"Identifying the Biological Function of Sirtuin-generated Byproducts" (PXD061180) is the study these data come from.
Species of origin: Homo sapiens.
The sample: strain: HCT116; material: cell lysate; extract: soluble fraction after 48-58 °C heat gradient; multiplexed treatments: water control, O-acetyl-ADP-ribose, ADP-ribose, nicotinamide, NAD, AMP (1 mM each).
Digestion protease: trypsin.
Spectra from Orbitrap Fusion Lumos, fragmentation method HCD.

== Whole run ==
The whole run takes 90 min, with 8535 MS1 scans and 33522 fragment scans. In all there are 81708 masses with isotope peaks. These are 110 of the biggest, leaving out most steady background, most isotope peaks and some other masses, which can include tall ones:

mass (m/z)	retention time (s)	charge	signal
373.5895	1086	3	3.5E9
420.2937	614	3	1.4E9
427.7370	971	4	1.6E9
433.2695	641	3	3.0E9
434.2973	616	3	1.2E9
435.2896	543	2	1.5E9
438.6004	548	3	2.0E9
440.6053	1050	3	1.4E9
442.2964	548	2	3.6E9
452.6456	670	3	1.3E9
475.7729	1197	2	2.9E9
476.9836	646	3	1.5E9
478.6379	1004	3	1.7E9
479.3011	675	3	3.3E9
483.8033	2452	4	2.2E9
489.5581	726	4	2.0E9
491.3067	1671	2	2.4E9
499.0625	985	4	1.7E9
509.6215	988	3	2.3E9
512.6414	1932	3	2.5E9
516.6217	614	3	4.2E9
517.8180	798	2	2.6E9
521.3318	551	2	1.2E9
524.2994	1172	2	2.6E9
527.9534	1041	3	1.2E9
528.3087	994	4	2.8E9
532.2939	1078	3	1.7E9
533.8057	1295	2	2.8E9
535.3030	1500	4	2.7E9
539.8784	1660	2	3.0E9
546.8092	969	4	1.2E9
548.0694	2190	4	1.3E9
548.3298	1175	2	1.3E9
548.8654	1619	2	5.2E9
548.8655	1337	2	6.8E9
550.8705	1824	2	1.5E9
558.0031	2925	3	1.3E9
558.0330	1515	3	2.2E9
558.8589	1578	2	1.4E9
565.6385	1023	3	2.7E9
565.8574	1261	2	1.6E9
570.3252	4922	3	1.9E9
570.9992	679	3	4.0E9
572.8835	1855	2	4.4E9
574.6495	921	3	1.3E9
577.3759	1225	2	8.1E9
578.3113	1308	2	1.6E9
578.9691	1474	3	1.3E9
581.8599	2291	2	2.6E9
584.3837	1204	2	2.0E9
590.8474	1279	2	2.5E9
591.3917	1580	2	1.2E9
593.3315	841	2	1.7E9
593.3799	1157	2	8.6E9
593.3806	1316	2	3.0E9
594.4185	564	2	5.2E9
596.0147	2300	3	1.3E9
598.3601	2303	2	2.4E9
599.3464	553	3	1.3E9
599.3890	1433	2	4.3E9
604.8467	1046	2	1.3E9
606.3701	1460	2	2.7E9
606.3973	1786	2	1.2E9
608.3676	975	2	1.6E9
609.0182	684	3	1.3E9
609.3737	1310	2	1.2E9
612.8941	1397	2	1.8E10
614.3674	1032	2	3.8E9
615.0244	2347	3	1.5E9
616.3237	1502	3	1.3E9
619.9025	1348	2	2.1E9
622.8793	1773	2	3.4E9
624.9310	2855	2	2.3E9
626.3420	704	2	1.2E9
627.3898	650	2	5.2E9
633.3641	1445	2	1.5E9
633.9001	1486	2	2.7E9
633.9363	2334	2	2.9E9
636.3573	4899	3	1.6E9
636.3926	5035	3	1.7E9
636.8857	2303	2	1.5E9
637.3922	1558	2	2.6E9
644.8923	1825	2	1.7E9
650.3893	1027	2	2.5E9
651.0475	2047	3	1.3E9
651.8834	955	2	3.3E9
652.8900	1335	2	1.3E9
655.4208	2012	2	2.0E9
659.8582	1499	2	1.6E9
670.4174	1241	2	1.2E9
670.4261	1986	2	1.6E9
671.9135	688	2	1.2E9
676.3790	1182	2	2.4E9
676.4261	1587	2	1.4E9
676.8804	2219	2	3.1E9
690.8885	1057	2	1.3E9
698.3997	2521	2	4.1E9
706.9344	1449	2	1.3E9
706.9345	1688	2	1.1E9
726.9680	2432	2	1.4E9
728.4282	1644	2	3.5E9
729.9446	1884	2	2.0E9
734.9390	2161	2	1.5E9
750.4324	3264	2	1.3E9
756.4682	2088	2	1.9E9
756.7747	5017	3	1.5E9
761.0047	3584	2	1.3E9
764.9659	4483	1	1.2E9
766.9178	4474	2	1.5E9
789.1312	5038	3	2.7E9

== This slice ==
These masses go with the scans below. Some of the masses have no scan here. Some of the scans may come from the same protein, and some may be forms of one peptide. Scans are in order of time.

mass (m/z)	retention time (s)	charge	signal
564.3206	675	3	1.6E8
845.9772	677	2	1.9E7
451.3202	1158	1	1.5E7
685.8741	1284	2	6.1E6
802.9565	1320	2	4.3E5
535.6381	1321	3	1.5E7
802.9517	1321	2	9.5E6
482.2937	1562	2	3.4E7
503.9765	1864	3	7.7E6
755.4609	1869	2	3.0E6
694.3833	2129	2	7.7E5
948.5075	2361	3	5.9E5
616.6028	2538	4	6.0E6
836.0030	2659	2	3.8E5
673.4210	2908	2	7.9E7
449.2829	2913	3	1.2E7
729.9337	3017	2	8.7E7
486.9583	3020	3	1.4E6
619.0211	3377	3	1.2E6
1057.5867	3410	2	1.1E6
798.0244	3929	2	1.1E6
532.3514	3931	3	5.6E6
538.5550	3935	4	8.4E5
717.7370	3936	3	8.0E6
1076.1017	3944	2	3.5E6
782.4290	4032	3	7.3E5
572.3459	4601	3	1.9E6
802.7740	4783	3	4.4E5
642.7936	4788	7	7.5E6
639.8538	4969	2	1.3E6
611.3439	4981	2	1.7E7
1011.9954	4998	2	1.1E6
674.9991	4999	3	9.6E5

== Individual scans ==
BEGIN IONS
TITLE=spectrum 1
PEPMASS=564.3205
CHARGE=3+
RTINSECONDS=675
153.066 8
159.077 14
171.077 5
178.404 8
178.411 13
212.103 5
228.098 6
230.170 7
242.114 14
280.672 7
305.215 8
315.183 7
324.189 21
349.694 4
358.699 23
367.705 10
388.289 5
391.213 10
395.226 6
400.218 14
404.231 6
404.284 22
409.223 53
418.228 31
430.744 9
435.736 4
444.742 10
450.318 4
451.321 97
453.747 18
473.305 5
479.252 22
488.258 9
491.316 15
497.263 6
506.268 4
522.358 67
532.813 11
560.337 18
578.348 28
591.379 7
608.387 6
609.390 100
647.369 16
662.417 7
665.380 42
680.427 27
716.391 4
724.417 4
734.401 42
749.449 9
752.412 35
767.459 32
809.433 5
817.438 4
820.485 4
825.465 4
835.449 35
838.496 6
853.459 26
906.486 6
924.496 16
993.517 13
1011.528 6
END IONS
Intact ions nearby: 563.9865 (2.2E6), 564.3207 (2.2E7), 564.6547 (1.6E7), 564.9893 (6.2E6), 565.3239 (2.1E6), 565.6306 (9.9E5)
Annotated peaks:
609.390 y3
451.321 y1
522.358 y2
734.401 b5-H2O
665.380 b4
752.412 b5
835.449 b6-H2O
767.459 y5
578.348 b3
680.427 y4
853.459 b6
404.284 b1
560.337 b3-H2O
647.369 b4-H2O
924.496 b7
491.316 b2
159.077 internal AS
993.517 b8-H2O
749.449 y5-H2O
305.215 tag ion
662.417 y4-H2O
591.379 y3-H2O
906.486 b7-H2O
1011.528 b8
838.496 y6
473.305 b2-H2O
820.485 y6-H2O
825.465 a6
724.417 a5
Peptide matches:
- [TMTpro]-VSSSSTASASAK[TMTpro], probability 99%
From: Hydroxyacyl-coenzyme A dehydrogenase, mitochondrial (HADH, Q16836)

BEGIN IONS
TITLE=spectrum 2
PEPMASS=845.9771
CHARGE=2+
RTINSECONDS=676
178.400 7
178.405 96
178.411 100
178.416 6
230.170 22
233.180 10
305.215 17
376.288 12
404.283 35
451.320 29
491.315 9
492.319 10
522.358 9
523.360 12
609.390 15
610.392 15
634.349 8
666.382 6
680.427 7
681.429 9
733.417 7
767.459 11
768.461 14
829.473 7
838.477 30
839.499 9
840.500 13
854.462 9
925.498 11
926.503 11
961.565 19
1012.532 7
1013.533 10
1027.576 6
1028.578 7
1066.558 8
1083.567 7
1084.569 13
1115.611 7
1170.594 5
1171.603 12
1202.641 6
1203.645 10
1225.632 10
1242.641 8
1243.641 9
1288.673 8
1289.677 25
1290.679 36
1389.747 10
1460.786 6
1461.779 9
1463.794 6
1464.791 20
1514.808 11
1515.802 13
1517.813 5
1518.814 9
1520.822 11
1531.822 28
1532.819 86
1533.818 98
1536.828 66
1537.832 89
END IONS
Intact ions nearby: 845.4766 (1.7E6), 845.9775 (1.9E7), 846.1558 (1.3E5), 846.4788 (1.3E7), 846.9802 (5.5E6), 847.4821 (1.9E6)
Same neutral mass as scan 1, in a different charge state and at about the same time. Recurring here: that scan's b1, b2, y1, y2, y3, y4 and y5.
Annotated peaks:
404.283 b1
451.320 y1
305.215 tag ion
609.390 y3
376.288 a1
767.459 y5
522.358 y2
491.315 b2
680.427 y4
Peptide matches:
- [TMTpro]-VSSSSTASASAK[TMTpro], probability 90%
From: Hydroxyacyl-coenzyme A dehydrogenase, mitochondrial (HADH, Q16836)

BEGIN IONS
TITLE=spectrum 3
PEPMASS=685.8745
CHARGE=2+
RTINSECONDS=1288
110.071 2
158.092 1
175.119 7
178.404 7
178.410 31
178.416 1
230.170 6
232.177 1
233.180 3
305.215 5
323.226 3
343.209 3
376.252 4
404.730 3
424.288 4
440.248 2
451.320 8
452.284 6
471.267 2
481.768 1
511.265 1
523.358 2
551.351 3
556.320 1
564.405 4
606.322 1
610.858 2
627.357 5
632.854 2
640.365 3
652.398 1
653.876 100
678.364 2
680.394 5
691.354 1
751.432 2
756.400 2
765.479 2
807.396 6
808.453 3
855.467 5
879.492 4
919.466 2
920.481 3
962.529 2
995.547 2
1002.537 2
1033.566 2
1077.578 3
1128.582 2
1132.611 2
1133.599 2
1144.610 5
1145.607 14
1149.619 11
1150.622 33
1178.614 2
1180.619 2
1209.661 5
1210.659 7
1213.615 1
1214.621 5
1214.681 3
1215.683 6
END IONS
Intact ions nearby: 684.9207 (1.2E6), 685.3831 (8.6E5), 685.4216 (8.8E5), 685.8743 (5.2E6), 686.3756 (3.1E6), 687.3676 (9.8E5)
Annotated peaks:
653.876 prec-CH4SO²⁺
175.119 y1
452.284 b1
627.357 y7-CH4SO
680.394 b3
855.467 y9-CH4SO
305.215 tag ion
879.492 b6
424.288 a1
808.453 b5
551.351 b2
751.432 b4
756.400 y8-CH4SO
962.529 b7-CH4SO
1178.614 b9-H2O
919.466 y9
1033.566 b8-CH4SO
523.358 a2
556.320 y6-CH4SO
158.092 y1-NH3
691.354 y7
652.398 a3
Peptide matches:
- [TMTpro]-FVEAGAM[Oxidation]AVR, probability 90%
From: T-complex protein 1 subunit alpha (TCP1, P17987)

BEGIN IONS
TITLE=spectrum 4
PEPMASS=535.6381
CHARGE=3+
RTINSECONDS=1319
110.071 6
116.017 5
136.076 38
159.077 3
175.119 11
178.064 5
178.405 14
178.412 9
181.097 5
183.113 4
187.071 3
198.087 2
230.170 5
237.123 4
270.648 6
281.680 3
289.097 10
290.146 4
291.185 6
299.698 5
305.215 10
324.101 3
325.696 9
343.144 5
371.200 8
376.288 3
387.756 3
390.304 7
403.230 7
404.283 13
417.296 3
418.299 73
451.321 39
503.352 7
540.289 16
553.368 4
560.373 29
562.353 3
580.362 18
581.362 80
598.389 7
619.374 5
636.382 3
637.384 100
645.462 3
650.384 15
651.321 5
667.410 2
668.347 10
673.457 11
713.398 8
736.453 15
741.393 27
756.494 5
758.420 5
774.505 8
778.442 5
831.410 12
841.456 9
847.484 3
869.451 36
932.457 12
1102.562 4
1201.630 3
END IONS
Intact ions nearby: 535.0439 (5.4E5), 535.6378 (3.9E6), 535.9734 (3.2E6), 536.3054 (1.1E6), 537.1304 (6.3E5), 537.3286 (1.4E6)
Annotated peaks:
136.076 imm Y
560.373 b3
540.289 y4
404.283 b1
932.457 y7
831.410 y6
673.457 b4
175.119 y1
668.347 y5
305.215 tag ion
774.505 b5
503.352 b2
403.230 y3
270.648 y4²⁺
110.071 imm H
651.321 y5-NH3
756.494 b5-H2O
1102.562 y9
290.146 y2
645.462 a4
1201.630 y10
376.288 a1
Peptide matches:
- [TMTpro]-VVGITYQHIDR, probability 90%
From: Eukaryotic translation initiation factor 3 subunit K (EIF3K, Q9UBQ5)

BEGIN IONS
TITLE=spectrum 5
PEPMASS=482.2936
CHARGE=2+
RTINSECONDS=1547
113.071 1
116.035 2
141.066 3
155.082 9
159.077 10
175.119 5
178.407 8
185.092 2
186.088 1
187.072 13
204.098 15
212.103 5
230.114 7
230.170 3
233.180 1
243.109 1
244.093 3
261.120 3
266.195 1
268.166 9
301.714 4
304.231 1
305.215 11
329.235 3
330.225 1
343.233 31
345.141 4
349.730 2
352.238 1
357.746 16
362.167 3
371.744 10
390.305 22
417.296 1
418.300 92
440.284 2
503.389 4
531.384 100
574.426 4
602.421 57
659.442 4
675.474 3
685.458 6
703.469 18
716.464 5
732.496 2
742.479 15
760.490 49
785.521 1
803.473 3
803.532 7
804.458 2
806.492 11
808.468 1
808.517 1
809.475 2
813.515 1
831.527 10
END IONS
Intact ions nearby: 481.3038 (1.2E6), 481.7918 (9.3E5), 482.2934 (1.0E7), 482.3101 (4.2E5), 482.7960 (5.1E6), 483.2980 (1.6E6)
Annotated peaks:
531.384 b2
418.300 b1
602.421 b3
760.490 b5
390.305 a1
703.469 b4
742.479 b5-H2O
204.098 y2
187.072 y2-NH3
305.215 tag ion
831.527 b6
159.077 internal TG
803.532 a6
230.114 internal ATG
685.458 b4-H2O
212.103 internal ATG-H2O
574.426 a3
503.389 a2
345.141 y4-NH3
261.120 y3
675.474 a4
141.066 internal TG-H2O
244.093 y3-NH3
362.167 y4
732.496 a5
116.035 y1-NH3
243.109 y3-H2O
186.088 y2-H2O
813.515 b6-H2O
Peptide matches:
- [TMTpro]-ILATGAN, probability 99%
From: T-complex protein 1 subunit alpha (TCP1, P17987)

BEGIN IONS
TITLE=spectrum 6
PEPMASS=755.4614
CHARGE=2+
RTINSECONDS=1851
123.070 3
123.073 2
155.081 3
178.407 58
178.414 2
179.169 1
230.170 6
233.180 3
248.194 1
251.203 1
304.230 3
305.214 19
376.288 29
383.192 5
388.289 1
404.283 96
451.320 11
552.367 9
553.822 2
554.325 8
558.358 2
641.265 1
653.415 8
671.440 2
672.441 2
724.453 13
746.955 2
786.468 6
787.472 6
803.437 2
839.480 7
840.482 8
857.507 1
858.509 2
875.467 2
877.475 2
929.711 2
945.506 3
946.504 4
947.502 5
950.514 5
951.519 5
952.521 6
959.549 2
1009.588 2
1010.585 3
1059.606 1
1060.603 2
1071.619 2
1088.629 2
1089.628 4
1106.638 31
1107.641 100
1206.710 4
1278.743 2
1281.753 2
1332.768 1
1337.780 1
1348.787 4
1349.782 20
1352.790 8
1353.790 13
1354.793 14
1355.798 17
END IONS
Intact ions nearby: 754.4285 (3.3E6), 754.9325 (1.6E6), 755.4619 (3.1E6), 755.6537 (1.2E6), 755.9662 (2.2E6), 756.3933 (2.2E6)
Annotated peaks:
404.283 b1
1106.638 y8
376.288 a1
305.214 tag ion
724.453 y4
451.320 y1
552.367 y2
653.415 y3
840.482 y5 iso1
839.480 y5
786.468 b5
383.192 internal PGID
671.440 b4
558.358 b3
1009.588 y7
553.822 y8²⁺
1088.629 y8-H2O
857.507 b6
1059.606 b8
Peptide matches:
- [TMTpro]-VPGIDATTK[TMTpro], probability 99%
From: Neuroblast differentiation-associated protein AHNAK (AHNAK, Q09666)

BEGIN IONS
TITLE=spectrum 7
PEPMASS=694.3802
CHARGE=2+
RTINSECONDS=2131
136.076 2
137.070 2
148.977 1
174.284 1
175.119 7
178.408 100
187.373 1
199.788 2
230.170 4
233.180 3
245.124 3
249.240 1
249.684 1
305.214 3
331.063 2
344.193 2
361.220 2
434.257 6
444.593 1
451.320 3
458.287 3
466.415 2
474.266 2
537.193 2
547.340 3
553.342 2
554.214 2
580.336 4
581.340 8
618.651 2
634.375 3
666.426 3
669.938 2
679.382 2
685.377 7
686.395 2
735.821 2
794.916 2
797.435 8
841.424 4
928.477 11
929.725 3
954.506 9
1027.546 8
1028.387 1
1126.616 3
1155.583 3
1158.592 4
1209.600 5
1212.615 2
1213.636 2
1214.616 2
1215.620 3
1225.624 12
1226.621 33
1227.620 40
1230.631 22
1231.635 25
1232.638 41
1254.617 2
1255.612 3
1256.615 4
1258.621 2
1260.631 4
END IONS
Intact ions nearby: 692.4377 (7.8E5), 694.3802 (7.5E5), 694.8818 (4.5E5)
Annotated peaks:
928.477 b5
954.506 y8
797.435 b4
1027.546 b6
175.119 y1
685.377 prec-H2O²⁺
434.257 b1
841.424 y7
634.375 b3
305.214 tag ion
547.340 b2
245.124 y2-NH3
1126.616 b7
136.076 imm Y
1213.636 b8
361.220 y3
344.193 y3-NH3
Peptide matches:
- [TMTpro]-ELSYMVVSR, probability 99%
From: CD109 antigen (CD109, Q6YHK3)

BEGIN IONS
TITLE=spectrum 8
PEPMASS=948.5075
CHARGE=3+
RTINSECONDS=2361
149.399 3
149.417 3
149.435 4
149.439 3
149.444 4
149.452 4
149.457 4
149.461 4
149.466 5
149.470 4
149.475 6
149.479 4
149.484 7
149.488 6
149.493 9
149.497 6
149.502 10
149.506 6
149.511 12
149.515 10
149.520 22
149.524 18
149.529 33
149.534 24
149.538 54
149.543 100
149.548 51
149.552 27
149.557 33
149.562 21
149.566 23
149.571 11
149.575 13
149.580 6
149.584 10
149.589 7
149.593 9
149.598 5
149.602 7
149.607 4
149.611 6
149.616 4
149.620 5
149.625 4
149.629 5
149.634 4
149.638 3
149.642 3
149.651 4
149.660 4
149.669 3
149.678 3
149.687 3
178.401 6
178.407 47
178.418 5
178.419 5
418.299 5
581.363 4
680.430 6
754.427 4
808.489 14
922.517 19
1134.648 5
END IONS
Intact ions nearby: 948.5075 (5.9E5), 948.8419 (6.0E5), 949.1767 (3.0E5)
Annotated peaks:
922.517 y6
808.489 b4
680.430 b3
1134.648 b7
418.299 b1
754.427 y4
581.363 b2
Peptide matches:
- [TMTpro]-IYVQPQTPQSQM[Oxidation]SLPASSEK[TMTpro], probability 90%
From: BRCA2-interacting transcriptional repressor EMSY (EMSY, Q7Z589)

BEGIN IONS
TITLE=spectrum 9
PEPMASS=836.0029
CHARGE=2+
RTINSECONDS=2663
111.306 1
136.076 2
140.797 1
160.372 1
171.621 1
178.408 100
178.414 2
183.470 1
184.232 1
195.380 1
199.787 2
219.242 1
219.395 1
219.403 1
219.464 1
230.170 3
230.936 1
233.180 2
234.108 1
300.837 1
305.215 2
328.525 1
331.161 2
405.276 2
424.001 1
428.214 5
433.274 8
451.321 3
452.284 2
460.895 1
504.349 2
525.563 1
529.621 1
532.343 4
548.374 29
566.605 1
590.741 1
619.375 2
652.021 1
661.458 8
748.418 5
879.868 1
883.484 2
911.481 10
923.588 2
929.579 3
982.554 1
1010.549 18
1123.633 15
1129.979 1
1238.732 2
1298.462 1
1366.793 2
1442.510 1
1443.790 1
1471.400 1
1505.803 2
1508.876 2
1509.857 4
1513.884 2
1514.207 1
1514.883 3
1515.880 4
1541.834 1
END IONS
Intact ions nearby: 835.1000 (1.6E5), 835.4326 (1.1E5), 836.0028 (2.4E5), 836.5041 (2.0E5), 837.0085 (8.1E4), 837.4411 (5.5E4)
Annotated peaks:
548.374 y2
1010.549 b6
1123.633 b7
911.481 b5
433.274 b1
661.458 y3
748.418 b4
532.343 b2
451.321 y1
619.375 b3
883.484 a5
1238.732 y8
923.588 y5
504.349 a2
405.276 a1
305.215 tag ion
136.076 imm Y
982.554 a6
Peptide matches:
- [TMTpro]-QVSEYVLPK[TMTpro], probability 99%
From: CD109 antigen (CD109, Q6YHK3)

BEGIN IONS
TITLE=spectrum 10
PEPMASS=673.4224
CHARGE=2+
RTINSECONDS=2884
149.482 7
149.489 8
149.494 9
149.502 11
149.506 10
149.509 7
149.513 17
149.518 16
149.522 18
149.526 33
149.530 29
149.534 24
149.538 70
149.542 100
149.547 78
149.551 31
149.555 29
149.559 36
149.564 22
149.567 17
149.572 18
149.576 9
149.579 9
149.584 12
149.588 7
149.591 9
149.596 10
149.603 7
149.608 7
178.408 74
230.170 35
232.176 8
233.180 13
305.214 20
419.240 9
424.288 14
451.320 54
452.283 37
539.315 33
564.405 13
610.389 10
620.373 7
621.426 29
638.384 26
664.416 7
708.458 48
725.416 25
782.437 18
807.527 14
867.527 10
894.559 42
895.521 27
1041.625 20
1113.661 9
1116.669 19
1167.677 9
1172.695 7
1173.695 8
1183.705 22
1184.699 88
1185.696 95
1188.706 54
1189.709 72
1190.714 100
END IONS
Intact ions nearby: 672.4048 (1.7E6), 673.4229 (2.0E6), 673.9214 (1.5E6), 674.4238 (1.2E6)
Annotated peaks:
451.320 y1
708.458 y4
894.559 y6
452.283 b1
539.315 b2
621.426 y3
895.521 b6
638.384 b3
725.416 b4
305.214 tag ion
782.437 b5
807.527 y5
424.288 a1
564.405 y2
867.527 a6
610.389 a3
620.373 b3-H2O
664.416 prec-H2O²⁺
Peptide matches:
- [TMTpro]-FSVSGLK[TMTpro], probability 99%
From: Neuroblast differentiation-associated protein AHNAK (AHNAK, Q09666) (or a close relative)

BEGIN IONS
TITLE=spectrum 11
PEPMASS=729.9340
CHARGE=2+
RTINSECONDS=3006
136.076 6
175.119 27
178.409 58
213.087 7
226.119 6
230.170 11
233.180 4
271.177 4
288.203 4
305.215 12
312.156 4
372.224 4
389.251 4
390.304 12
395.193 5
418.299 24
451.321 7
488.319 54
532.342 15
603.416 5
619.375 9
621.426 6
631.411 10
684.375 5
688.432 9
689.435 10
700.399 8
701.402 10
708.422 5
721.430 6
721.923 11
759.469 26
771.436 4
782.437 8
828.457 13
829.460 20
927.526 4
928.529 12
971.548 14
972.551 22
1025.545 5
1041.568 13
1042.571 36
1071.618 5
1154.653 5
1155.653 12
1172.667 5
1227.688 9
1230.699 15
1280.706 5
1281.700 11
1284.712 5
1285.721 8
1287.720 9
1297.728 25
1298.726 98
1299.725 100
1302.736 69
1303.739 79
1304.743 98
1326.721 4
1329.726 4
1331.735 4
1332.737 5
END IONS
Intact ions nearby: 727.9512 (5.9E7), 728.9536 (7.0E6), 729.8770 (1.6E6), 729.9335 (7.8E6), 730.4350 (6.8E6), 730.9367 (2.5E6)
Annotated peaks:
488.319 y4
175.119 y1
759.469 b5
418.299 b1
532.342 b2
971.548 b7
1041.568 y10
828.457 y8
305.215 tag ion
390.304 a1
631.411 b3
688.432 b4
700.399 y6
226.119 internal GAP
603.416 a3
312.156 internal PDV
288.203 y2
389.251 y3
927.526 y9
271.177 y2-NH3
771.436 y7
372.224 y3-NH3
Peptide matches:
- [TMTpro]-LNVGAPDVTLR, probability 99%
From: Neuroblast differentiation-associated protein AHNAK (AHNAK, Q09666)

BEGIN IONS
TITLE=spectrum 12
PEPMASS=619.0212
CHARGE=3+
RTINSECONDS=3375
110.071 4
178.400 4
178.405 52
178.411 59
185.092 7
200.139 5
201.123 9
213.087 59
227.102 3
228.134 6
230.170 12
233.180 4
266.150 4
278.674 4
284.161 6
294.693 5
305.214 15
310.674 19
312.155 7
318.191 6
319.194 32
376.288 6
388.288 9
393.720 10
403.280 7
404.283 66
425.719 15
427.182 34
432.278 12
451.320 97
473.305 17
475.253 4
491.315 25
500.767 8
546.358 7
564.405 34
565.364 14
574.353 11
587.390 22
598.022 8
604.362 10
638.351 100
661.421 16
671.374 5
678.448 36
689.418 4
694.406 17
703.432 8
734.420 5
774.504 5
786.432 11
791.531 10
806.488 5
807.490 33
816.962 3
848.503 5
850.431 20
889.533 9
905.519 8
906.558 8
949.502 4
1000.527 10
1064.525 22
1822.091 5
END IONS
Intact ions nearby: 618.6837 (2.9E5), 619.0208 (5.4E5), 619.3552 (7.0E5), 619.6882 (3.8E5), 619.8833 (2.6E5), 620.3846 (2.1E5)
Annotated peaks:
638.351 b3
451.320 y1
404.283 b1
213.087 internal PD
678.448 y3
427.182 internal PDVD
564.405 y2
491.315 b2
1064.525 b7
850.431 b5
473.305 b2-H2O
661.421 y3-NH3
305.214 tag ion
786.432 b5-CH4SO
574.353 b3-CH4SO
1000.527 b7-CH4SO
791.531 y4
889.533 y5-NH3
906.558 y5
312.155 internal PDV
185.092 internal PD-CO
228.134 internal LN
376.288 a1
774.504 y4-NH3
200.139 internal LN-CO
949.502 b6
Peptide matches:
- [TMTpro]-VSM[Oxidation]PDVDLNLK[TMTpro], probability 99%
From: Neuroblast differentiation-associated protein AHNAK (AHNAK, Q09666)

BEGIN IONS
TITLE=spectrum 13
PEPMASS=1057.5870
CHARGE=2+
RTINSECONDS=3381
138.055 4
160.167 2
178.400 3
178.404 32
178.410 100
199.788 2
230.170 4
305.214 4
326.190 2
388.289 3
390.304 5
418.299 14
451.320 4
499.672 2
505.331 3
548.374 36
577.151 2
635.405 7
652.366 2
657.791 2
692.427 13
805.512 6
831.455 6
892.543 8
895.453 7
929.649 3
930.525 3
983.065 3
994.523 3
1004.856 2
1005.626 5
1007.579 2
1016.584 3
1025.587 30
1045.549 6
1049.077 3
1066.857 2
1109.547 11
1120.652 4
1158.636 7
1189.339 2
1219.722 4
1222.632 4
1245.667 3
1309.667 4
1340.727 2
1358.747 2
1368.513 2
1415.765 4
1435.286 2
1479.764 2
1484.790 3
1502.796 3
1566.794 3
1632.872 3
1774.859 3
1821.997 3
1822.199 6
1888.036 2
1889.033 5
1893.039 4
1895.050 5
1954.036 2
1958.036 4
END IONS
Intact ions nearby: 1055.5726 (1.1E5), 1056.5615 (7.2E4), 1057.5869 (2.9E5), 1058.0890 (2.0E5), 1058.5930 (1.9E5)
Annotated peaks:
548.374 y2
1025.587 prec-CH4SO²⁺
418.299 b1
692.427 y4
1109.547 b7
892.543 y6
635.405 y3
895.453 b5
1158.636 b8-CH4SO
831.455 b5-CH4SO
805.512 y5
1045.549 b7-CH4SO
1005.626 y7
390.304 a1
1222.632 b8
305.214 tag ion
451.320 y1
1120.652 y8
1219.722 y9
1309.667 b9
1415.765 b11-CH4SO
1632.872 y13-CH4SO
505.331 b2
1566.794 b12
1502.796 b12-CH4SO
1245.667 b9-CH4SO
930.525 b6-CH4SO
994.523 b6
1049.077 prec-NH3²⁺
1479.764 b11
1358.747 b10-CH4SO
652.366 b3
Peptide matches:
- [TMTpro]-ISM[Oxidation]QDVDLSLGSPK[TMTpro], probability 99%
From: Neuroblast differentiation-associated protein AHNAK (AHNAK, Q09666)

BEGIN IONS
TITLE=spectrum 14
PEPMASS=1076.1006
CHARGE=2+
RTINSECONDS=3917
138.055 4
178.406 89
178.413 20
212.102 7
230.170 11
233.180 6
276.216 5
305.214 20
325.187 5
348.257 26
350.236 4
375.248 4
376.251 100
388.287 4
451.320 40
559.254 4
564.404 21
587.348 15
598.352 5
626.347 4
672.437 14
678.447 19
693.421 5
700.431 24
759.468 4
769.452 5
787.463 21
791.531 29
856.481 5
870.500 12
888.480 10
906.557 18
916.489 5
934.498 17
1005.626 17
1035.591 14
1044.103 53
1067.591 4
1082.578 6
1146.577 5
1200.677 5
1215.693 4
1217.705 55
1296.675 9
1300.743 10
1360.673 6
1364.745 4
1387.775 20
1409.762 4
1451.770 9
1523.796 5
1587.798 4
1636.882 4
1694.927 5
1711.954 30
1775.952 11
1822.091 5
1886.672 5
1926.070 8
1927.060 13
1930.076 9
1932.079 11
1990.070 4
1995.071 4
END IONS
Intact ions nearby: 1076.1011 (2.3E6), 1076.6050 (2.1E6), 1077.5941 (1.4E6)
Annotated peaks:
376.251 b1
1217.705 y8
1044.103 prec-CH4SO²⁺
451.320 y1
1711.954 y13-CH4SO
791.531 y4
348.257 a1
700.431 b4
787.463 b5
564.404 y2
305.214 tag ion
1387.775 y10-CH4SO
678.447 y3
906.557 y5
1005.626 y6
934.498 b6
587.348 b3
672.437 a4
870.500 b6-CH4SO
1775.952 y13
1300.743 y9-CH4SO
888.480 y13²⁺
1296.675 b10-CH4SO
1451.770 y10
212.102 internal PN
1082.578 b8-CH4SO
1360.673 b10
1523.796 b12-CH4SO
325.187 internal PNI
769.452 b5-H2O
856.481 y13-CH4SO²⁺
916.489 b6-H2O
1200.677 y8-NH3
1146.577 b8
1636.882 b13-CH4SO
1587.798 b12
1067.591 prec-NH3²⁺
1409.762 b11-CH4SO
759.468 a5
559.254 internal PNISM[Oxidation]
1364.745 y9
Peptide matches:
- [TMTpro]-APNISM[Oxidation]PDVDLNLK[TMTpro], probability 99%
From: Neuroblast differentiation-associated protein AHNAK (AHNAK, Q09666)

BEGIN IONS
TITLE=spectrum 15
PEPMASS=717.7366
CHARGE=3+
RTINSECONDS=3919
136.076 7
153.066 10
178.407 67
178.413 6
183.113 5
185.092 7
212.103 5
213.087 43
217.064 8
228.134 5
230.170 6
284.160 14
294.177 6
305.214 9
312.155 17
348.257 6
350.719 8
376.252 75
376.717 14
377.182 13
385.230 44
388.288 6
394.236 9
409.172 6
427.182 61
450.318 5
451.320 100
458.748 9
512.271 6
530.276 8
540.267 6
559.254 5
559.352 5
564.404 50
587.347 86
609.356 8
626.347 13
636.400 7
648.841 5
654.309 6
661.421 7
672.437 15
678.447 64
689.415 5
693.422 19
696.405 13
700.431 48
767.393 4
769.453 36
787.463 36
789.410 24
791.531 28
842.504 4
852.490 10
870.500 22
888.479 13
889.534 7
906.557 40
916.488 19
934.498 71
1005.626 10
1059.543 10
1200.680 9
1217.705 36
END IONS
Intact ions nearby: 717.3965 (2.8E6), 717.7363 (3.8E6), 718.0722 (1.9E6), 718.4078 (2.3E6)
Same neutral mass as scan 14, in a different charge state and at about the same time. The peaks in common include scan 14's y1, y2, y3, y4, y5, y6, y8 and y13²⁺.
Annotated peaks:
451.320 y1
587.347 b3
376.252 b1
934.498 b6
678.447 y3
427.182 internal PDVD
564.404 y2
700.431 b4
213.087 internal PD
906.557 y5
1217.705 y8
769.453 b5-H2O
787.463 b5
791.531 y4
870.500 b6-CH4SO
916.488 b6-H2O
312.155 internal PDV
672.437 a4
888.479 y13²⁺
696.405 prec-CH4SO³⁺
1005.626 y6
1200.680 y8-NH3
305.214 tag ion
609.356 y8²⁺
661.421 y3-NH3
185.092 internal PD-CO
889.534 y5-NH3
348.257 a1
540.267 internal PDVDL
654.309 internal PDVDLN
228.134 internal NI
212.103 internal PN
559.254 internal PNISM[Oxidation]
559.352 a3
Peptide matches:
- [TMTpro]-APNISM[Oxidation]PDVDLNLK[TMTpro], probability 99%
From: Neuroblast differentiation-associated protein AHNAK (AHNAK, Q09666)

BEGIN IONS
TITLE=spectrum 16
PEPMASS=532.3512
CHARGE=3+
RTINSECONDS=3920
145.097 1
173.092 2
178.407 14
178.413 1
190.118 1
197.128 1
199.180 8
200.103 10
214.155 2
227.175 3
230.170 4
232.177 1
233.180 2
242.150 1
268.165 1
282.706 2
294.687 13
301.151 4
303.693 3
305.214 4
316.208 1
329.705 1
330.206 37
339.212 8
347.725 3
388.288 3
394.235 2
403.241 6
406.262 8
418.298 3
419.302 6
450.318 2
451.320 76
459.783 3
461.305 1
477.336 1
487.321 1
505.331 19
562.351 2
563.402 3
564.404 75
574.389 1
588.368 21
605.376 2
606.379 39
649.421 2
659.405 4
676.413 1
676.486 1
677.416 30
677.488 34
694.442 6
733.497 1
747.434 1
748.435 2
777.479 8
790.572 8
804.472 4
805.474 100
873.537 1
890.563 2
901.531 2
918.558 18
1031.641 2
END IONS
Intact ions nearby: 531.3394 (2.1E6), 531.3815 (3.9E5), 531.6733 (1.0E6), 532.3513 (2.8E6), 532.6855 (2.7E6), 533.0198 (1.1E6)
Annotated peaks:
805.474 b5
451.320 y1
564.404 y2
606.379 b3
677.488 y3
677.416 b4
588.368 b3-H2O
505.331 b2
918.558 b6
200.103 internal AQ
406.262 b1
777.479 a5
199.180 internal IL-CO
790.572 y4
305.214 tag ion
659.405 b4-H2O
301.151 internal TAQ
227.175 internal IL
173.092 internal TA
1031.641 b7
649.421 a4
282.706 y2²⁺
214.155 internal QI-CO
890.563 a6
901.531 b6-NH3
242.150 internal QI
487.321 b2-H2O
477.336 a2
145.097 internal TA-CO
Peptide matches:
- [TMTpro]-TVTAQILLK[TMTpro], probability 99%
From: Eukaryotic translation initiation factor 3 subunit K (EIF3K, Q9UBQ5)

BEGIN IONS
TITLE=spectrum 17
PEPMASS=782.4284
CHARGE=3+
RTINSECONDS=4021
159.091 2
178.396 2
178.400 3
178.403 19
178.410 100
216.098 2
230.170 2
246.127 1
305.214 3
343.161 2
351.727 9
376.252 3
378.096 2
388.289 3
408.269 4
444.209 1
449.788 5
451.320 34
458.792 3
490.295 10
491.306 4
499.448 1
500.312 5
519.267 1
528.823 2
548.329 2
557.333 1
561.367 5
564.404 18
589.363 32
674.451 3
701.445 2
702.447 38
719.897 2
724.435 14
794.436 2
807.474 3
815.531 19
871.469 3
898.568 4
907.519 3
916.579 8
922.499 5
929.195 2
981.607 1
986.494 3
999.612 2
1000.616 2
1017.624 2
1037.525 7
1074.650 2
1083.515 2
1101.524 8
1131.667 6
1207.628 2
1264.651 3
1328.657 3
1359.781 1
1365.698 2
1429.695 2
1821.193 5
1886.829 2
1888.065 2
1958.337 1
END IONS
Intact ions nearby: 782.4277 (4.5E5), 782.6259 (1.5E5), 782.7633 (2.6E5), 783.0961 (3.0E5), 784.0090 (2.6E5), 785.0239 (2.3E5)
Annotated peaks:
702.447 b4
451.320 y1
589.363 b3
815.531 b5
564.404 y2
724.435 y3
490.295 b2
916.579 b6
1101.524 y6
1037.525 y6-CH4SO
1131.667 b9
561.367 a3
922.499 y5-CH4SO
898.568 b6-H2O
305.214 tag ion
871.469 y4
986.494 y5
807.474 y4-CH4SO
1328.657 y9
1264.651 y9-CH4SO
674.451 a4
376.252 b1
378.096 internal DDM[Oxidation]
1074.650 b8
1207.628 y8-CH4SO
1083.515 y6-H2O
1000.616 b7-H2O iso1
343.161 internal GGID
1365.698 y10-CH4SO
1017.624 b7
999.612 b7-H2O
216.098 internal TGG
1429.695 y10
1359.781 b11
Peptide matches:
- [TMTpro]-ANVILTTGGIDDM[Oxidation]C[Carbamidomethyl]LK[TMTpro], probability 99%
From: T-complex protein 1 subunit alpha (TCP1, P17987)

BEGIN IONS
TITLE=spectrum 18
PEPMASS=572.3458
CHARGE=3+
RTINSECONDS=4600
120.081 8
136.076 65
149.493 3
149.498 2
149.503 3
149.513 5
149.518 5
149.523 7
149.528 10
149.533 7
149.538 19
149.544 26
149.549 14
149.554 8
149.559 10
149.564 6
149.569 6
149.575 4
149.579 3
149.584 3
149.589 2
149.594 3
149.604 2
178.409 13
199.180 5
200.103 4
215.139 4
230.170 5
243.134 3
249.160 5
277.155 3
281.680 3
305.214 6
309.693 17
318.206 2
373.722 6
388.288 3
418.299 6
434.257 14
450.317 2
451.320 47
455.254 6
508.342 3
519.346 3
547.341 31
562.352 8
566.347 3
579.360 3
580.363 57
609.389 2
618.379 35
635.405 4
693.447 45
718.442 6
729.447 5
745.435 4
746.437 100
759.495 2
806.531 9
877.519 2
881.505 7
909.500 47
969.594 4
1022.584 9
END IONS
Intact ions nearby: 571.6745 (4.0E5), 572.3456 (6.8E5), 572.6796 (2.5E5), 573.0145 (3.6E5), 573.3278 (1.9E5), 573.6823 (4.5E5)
Annotated peaks:
746.437 b4
136.076 imm Y
580.363 y2
451.320 y1
909.500 b5
693.447 y3
618.379 b3
547.341 b2
434.257 b1
1022.584 b6
806.531 y4
562.352 y2-H2O
881.505 a5
718.442 a4
305.214 tag ion
249.160 internal YL-CO
969.594 y5
200.103 internal AQ
215.139 internal LE-CO
243.134 internal LE
566.347 prec-H2O³⁺
281.680 y2-H2O²⁺
519.346 a2
277.155 internal YL
Peptide matches:
- [TMTpro]-EIAQYLLEK[TMTpro], probability 99%
From: Protein fem-1 homolog C (FEM1C, Q96JP0)

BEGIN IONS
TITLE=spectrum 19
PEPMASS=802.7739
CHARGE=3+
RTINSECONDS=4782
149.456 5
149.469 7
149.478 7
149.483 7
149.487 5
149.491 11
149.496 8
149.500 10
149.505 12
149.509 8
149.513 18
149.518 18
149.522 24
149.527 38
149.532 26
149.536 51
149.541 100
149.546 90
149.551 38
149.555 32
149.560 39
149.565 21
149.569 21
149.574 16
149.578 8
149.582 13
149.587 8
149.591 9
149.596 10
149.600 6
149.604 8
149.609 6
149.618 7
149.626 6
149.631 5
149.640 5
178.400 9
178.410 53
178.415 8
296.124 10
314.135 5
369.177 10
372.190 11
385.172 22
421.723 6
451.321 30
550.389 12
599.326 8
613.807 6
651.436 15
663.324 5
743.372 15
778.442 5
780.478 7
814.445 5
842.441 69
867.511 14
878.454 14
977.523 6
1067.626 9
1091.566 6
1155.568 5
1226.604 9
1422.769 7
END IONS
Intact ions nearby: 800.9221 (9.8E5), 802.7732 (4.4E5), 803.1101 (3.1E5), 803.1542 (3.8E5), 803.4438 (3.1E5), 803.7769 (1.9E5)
Annotated peaks:
842.441 b5
451.321 y1
651.436 y3
743.372 b4
867.511 y5
550.389 y2
1067.626 y7
1226.604 b9
780.478 y4
1091.566 b8-CH4SO
814.445 a5
1155.568 b8
778.442 b5-CH4SO
Peptide matches:
- [TMTpro]-SGFM[Oxidation]VPSEAISLSETVK[TMTpro], probability 99%
From: CD109 antigen (CD109, Q6YHK3)

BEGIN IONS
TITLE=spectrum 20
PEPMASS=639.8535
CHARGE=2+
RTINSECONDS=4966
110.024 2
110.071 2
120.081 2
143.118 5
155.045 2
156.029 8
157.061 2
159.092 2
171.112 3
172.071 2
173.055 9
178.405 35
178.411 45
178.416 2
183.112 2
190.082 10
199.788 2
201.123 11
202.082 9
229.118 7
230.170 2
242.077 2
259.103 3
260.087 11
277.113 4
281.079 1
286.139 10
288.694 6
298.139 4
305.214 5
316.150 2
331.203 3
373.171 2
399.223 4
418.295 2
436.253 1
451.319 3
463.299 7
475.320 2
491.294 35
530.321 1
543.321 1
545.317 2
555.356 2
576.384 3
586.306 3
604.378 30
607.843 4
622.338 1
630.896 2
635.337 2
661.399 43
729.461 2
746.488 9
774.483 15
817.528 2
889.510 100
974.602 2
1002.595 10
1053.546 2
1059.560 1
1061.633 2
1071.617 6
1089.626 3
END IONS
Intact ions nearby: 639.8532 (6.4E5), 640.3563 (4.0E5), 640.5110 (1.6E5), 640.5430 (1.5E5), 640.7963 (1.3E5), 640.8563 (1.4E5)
Annotated peaks:
889.510 b5
661.399 b3
491.294 b1
604.378 b2
774.483 b4
260.087 y3-NH3
201.123 internal LS
190.082 y2
1002.595 b6
286.139 internal GLD
173.055 y2-NH3
202.082 internal SN
746.488 a4
463.299 a1
229.118 internal LD
1071.617 b7-H2O
305.214 tag ion
143.118 internal IG-CO
399.223 internal IGLD
298.139 internal DLS-H2O
277.113 y3
576.384 a2
1089.626 b7
171.112 internal IG
259.103 y3-H2O
172.071 y2-H2O
159.092 imm W
974.602 a6
1061.633 a7
183.112 internal LS-H2O
316.150 internal DLS
373.171 y4-NH3
Peptide matches:
- [TMTpro]-WIGLDLSNG, probability 99%
From: T-complex protein 1 subunit alpha (TCP1, P17987)

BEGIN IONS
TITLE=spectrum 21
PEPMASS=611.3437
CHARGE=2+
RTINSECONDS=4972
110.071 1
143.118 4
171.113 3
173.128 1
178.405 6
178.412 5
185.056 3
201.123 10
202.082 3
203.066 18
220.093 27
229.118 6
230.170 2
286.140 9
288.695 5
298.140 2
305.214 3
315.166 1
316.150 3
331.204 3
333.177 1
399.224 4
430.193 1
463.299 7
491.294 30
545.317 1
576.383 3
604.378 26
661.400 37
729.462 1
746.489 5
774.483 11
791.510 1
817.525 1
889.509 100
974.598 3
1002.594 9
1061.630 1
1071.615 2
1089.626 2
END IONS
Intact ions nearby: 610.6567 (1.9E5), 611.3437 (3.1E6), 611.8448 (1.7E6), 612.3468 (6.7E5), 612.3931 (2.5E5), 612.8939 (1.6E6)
Against scan 20, this peptide measures about 57.02 Da lighter. The peaks in common include that scan's b1, b2, b3, b4, b5, b6 and b7. Shifted by that mass: scan 20's y3 to 220.093 (y2 here).
Annotated peaks:
889.509 b5
661.400 b3
491.294 b1
220.093 y2
604.378 b2
203.066 y2-NH3
774.483 b4
201.123 internal LS
1002.594 b6
286.140 internal GLD
463.299 a1
229.118 internal LD
746.489 a4
399.224 internal IGLD
143.118 internal IG-CO
202.082 y2-H2O
305.214 tag ion
316.150 y3-NH3
974.598 a6
171.113 internal IG
576.383 a2
1089.626 b7
1071.615 b7-H2O
333.177 y3
1061.630 a7
173.128 internal LS-CO
315.166 y3-H2O
430.193 y4-H2O
Peptide matches:
- [TMTpro]-WIGLDLSN, probability 99%
From: T-complex protein 1 subunit alpha (TCP1, P17987)

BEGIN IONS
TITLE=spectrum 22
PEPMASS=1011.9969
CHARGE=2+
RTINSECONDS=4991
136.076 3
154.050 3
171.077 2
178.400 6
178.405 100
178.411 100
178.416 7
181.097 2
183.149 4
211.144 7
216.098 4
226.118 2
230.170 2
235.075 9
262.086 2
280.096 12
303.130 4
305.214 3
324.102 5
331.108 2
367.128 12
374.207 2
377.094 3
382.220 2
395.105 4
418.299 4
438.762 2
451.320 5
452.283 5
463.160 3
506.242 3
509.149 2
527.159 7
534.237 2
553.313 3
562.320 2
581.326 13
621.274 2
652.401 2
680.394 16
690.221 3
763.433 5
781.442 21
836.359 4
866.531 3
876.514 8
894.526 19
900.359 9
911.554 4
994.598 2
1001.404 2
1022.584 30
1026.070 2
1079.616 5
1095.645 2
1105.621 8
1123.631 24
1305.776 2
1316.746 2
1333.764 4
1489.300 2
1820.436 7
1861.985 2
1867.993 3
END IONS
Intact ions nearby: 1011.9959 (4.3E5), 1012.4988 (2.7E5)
Annotated peaks:
1022.584 b6
1123.631 b7
781.442 b4
894.526 b5
680.394 b3
581.326 b2
280.096 y2
367.128 y3
900.359 y7
1105.621 b7-H2O
876.514 b5-H2O
527.159 y4
763.433 b4-H2O
452.283 b1
1333.764 b9
395.105 internal C[Carbamidomethyl]SM[Oxidation]
303.130 y3-CH4SO
836.359 y7-CH4SO
216.098 y2-CH4SO
690.221 y5
463.160 y4-CH4SO
377.094 internal C[Carbamidomethyl]SM[Oxidation]-H2O
136.076 imm Y
305.214 tag ion
866.531 a5
374.207 internal PLY
1305.776 a9
534.237 internal PLYC[Carbamidomethyl]
509.149 y4-H2O
262.086 y2-H2O
1001.404 y8
652.401 a3
1316.746 b9-NH3
621.274 internal PLYC[Carbamidomethyl]S
Peptide matches:
- [TMTpro]-FEVTLQTPLYC[Carbamidomethyl]SM[Oxidation]N, probability 99%
From: CD109 antigen (CD109, Q6YHK3)

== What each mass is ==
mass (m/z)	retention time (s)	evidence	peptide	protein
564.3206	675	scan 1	[TMTpro]-VSSSSTASASAK[TMTpro]	HADH
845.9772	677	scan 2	[TMTpro]-VSSSSTASASAK[TMTpro]	HADH
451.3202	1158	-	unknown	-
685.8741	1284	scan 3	[TMTpro]-FVEAGAM[Oxidation]AVR	TCP1
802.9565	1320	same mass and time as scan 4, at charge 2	[TMTpro]-VVGITYQHIDR	EIF3K
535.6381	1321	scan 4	[TMTpro]-VVGITYQHIDR	EIF3K
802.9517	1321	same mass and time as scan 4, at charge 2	[TMTpro]-VVGITYQHIDR	EIF3K
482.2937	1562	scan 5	[TMTpro]-ILATGAN	TCP1
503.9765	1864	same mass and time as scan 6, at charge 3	[TMTpro]-VPGIDATTK[TMTpro]	AHNAK
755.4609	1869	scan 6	[TMTpro]-VPGIDATTK[TMTpro]	AHNAK
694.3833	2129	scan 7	[TMTpro]-ELSYMVVSR	CD109
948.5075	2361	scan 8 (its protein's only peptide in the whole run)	[TMTpro]-IYVQPQTPQSQM[Oxidation]SLPASSEK[TMTpro]	EMSY (rests on one peptide)
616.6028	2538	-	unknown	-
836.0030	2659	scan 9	[TMTpro]-QVSEYVLPK[TMTpro]	CD109
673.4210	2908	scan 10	[TMTpro]-FSVSGLK[TMTpro]	AHNAK (or a close relative)
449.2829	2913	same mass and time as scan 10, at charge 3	[TMTpro]-FSVSGLK[TMTpro]	AHNAK (or a close relative)
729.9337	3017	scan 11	[TMTpro]-LNVGAPDVTLR	AHNAK
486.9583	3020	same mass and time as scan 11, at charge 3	[TMTpro]-LNVGAPDVTLR	AHNAK
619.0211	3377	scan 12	[TMTpro]-VSM[Oxidation]PDVDLNLK[TMTpro]	AHNAK
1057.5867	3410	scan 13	[TMTpro]-ISM[Oxidation]QDVDLSLGSPK[TMTpro]	AHNAK
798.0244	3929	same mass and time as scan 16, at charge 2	[TMTpro]-TVTAQILLK[TMTpro]	EIF3K
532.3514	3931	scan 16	[TMTpro]-TVTAQILLK[TMTpro]	EIF3K
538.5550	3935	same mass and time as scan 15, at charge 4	[TMTpro]-APNISM[Oxidation]PDVDLNLK[TMTpro]	AHNAK
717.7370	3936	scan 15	[TMTpro]-APNISM[Oxidation]PDVDLNLK[TMTpro]	AHNAK
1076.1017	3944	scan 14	[TMTpro]-APNISM[Oxidation]PDVDLNLK[TMTpro]	AHNAK
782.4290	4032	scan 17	[TMTpro]-ANVILTTGGIDDM[Oxidation]C[Carbamidomethyl]LK[TMTpro]	TCP1
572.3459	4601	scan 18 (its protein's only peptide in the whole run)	[TMTpro]-EIAQYLLEK[TMTpro]	FEM1C (rests on one peptide)
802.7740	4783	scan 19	[TMTpro]-SGFM[Oxidation]VPSEAISLSETVK[TMTpro]	CD109
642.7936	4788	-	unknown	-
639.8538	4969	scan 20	[TMTpro]-WIGLDLSNG	TCP1
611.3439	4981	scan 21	[TMTpro]-WIGLDLSN	TCP1
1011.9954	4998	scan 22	[TMTpro]-FEVTLQTPLYC[Carbamidomethyl]SM[Oxidation]N	CD109
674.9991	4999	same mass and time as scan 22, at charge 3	[TMTpro]-FEVTLQTPLYC[Carbamidomethyl]SM[Oxidation]N	CD109

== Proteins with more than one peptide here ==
- Scans 3, 5, 17, 20 and 21: 5 peptides of T-complex protein 1 subunit alpha (TCP1, P17987). These scans cover residues 278-298, 300-309 and 485-493 of its 556 residues.
- Scans 4 and 16: 2 peptides of Eukaryotic translation initiation factor 3 subunit K (EIF3K, Q9UBQ5). These scans cover residues 64-72 and 145-155 of its 218 residues.
- Scans 6, 10, 11, 12, 13, 14 and 15: 6 peptides of Neuroblast differentiation-associated protein AHNAK (AHNAK, Q09666). These scans cover residues 500-513, 1781-1791, 2450-2463, 3482-3488 and 5347-5366 of its 5890 residues. 1 of the peptides could also come from a close relative.
- Scans 7, 9, 19 and 22: 4 peptides of CD109 antigen (CD109, Q6YHK3). These scans cover residues 220-242, 495-503 and 1322-1338 of its 1445 residues.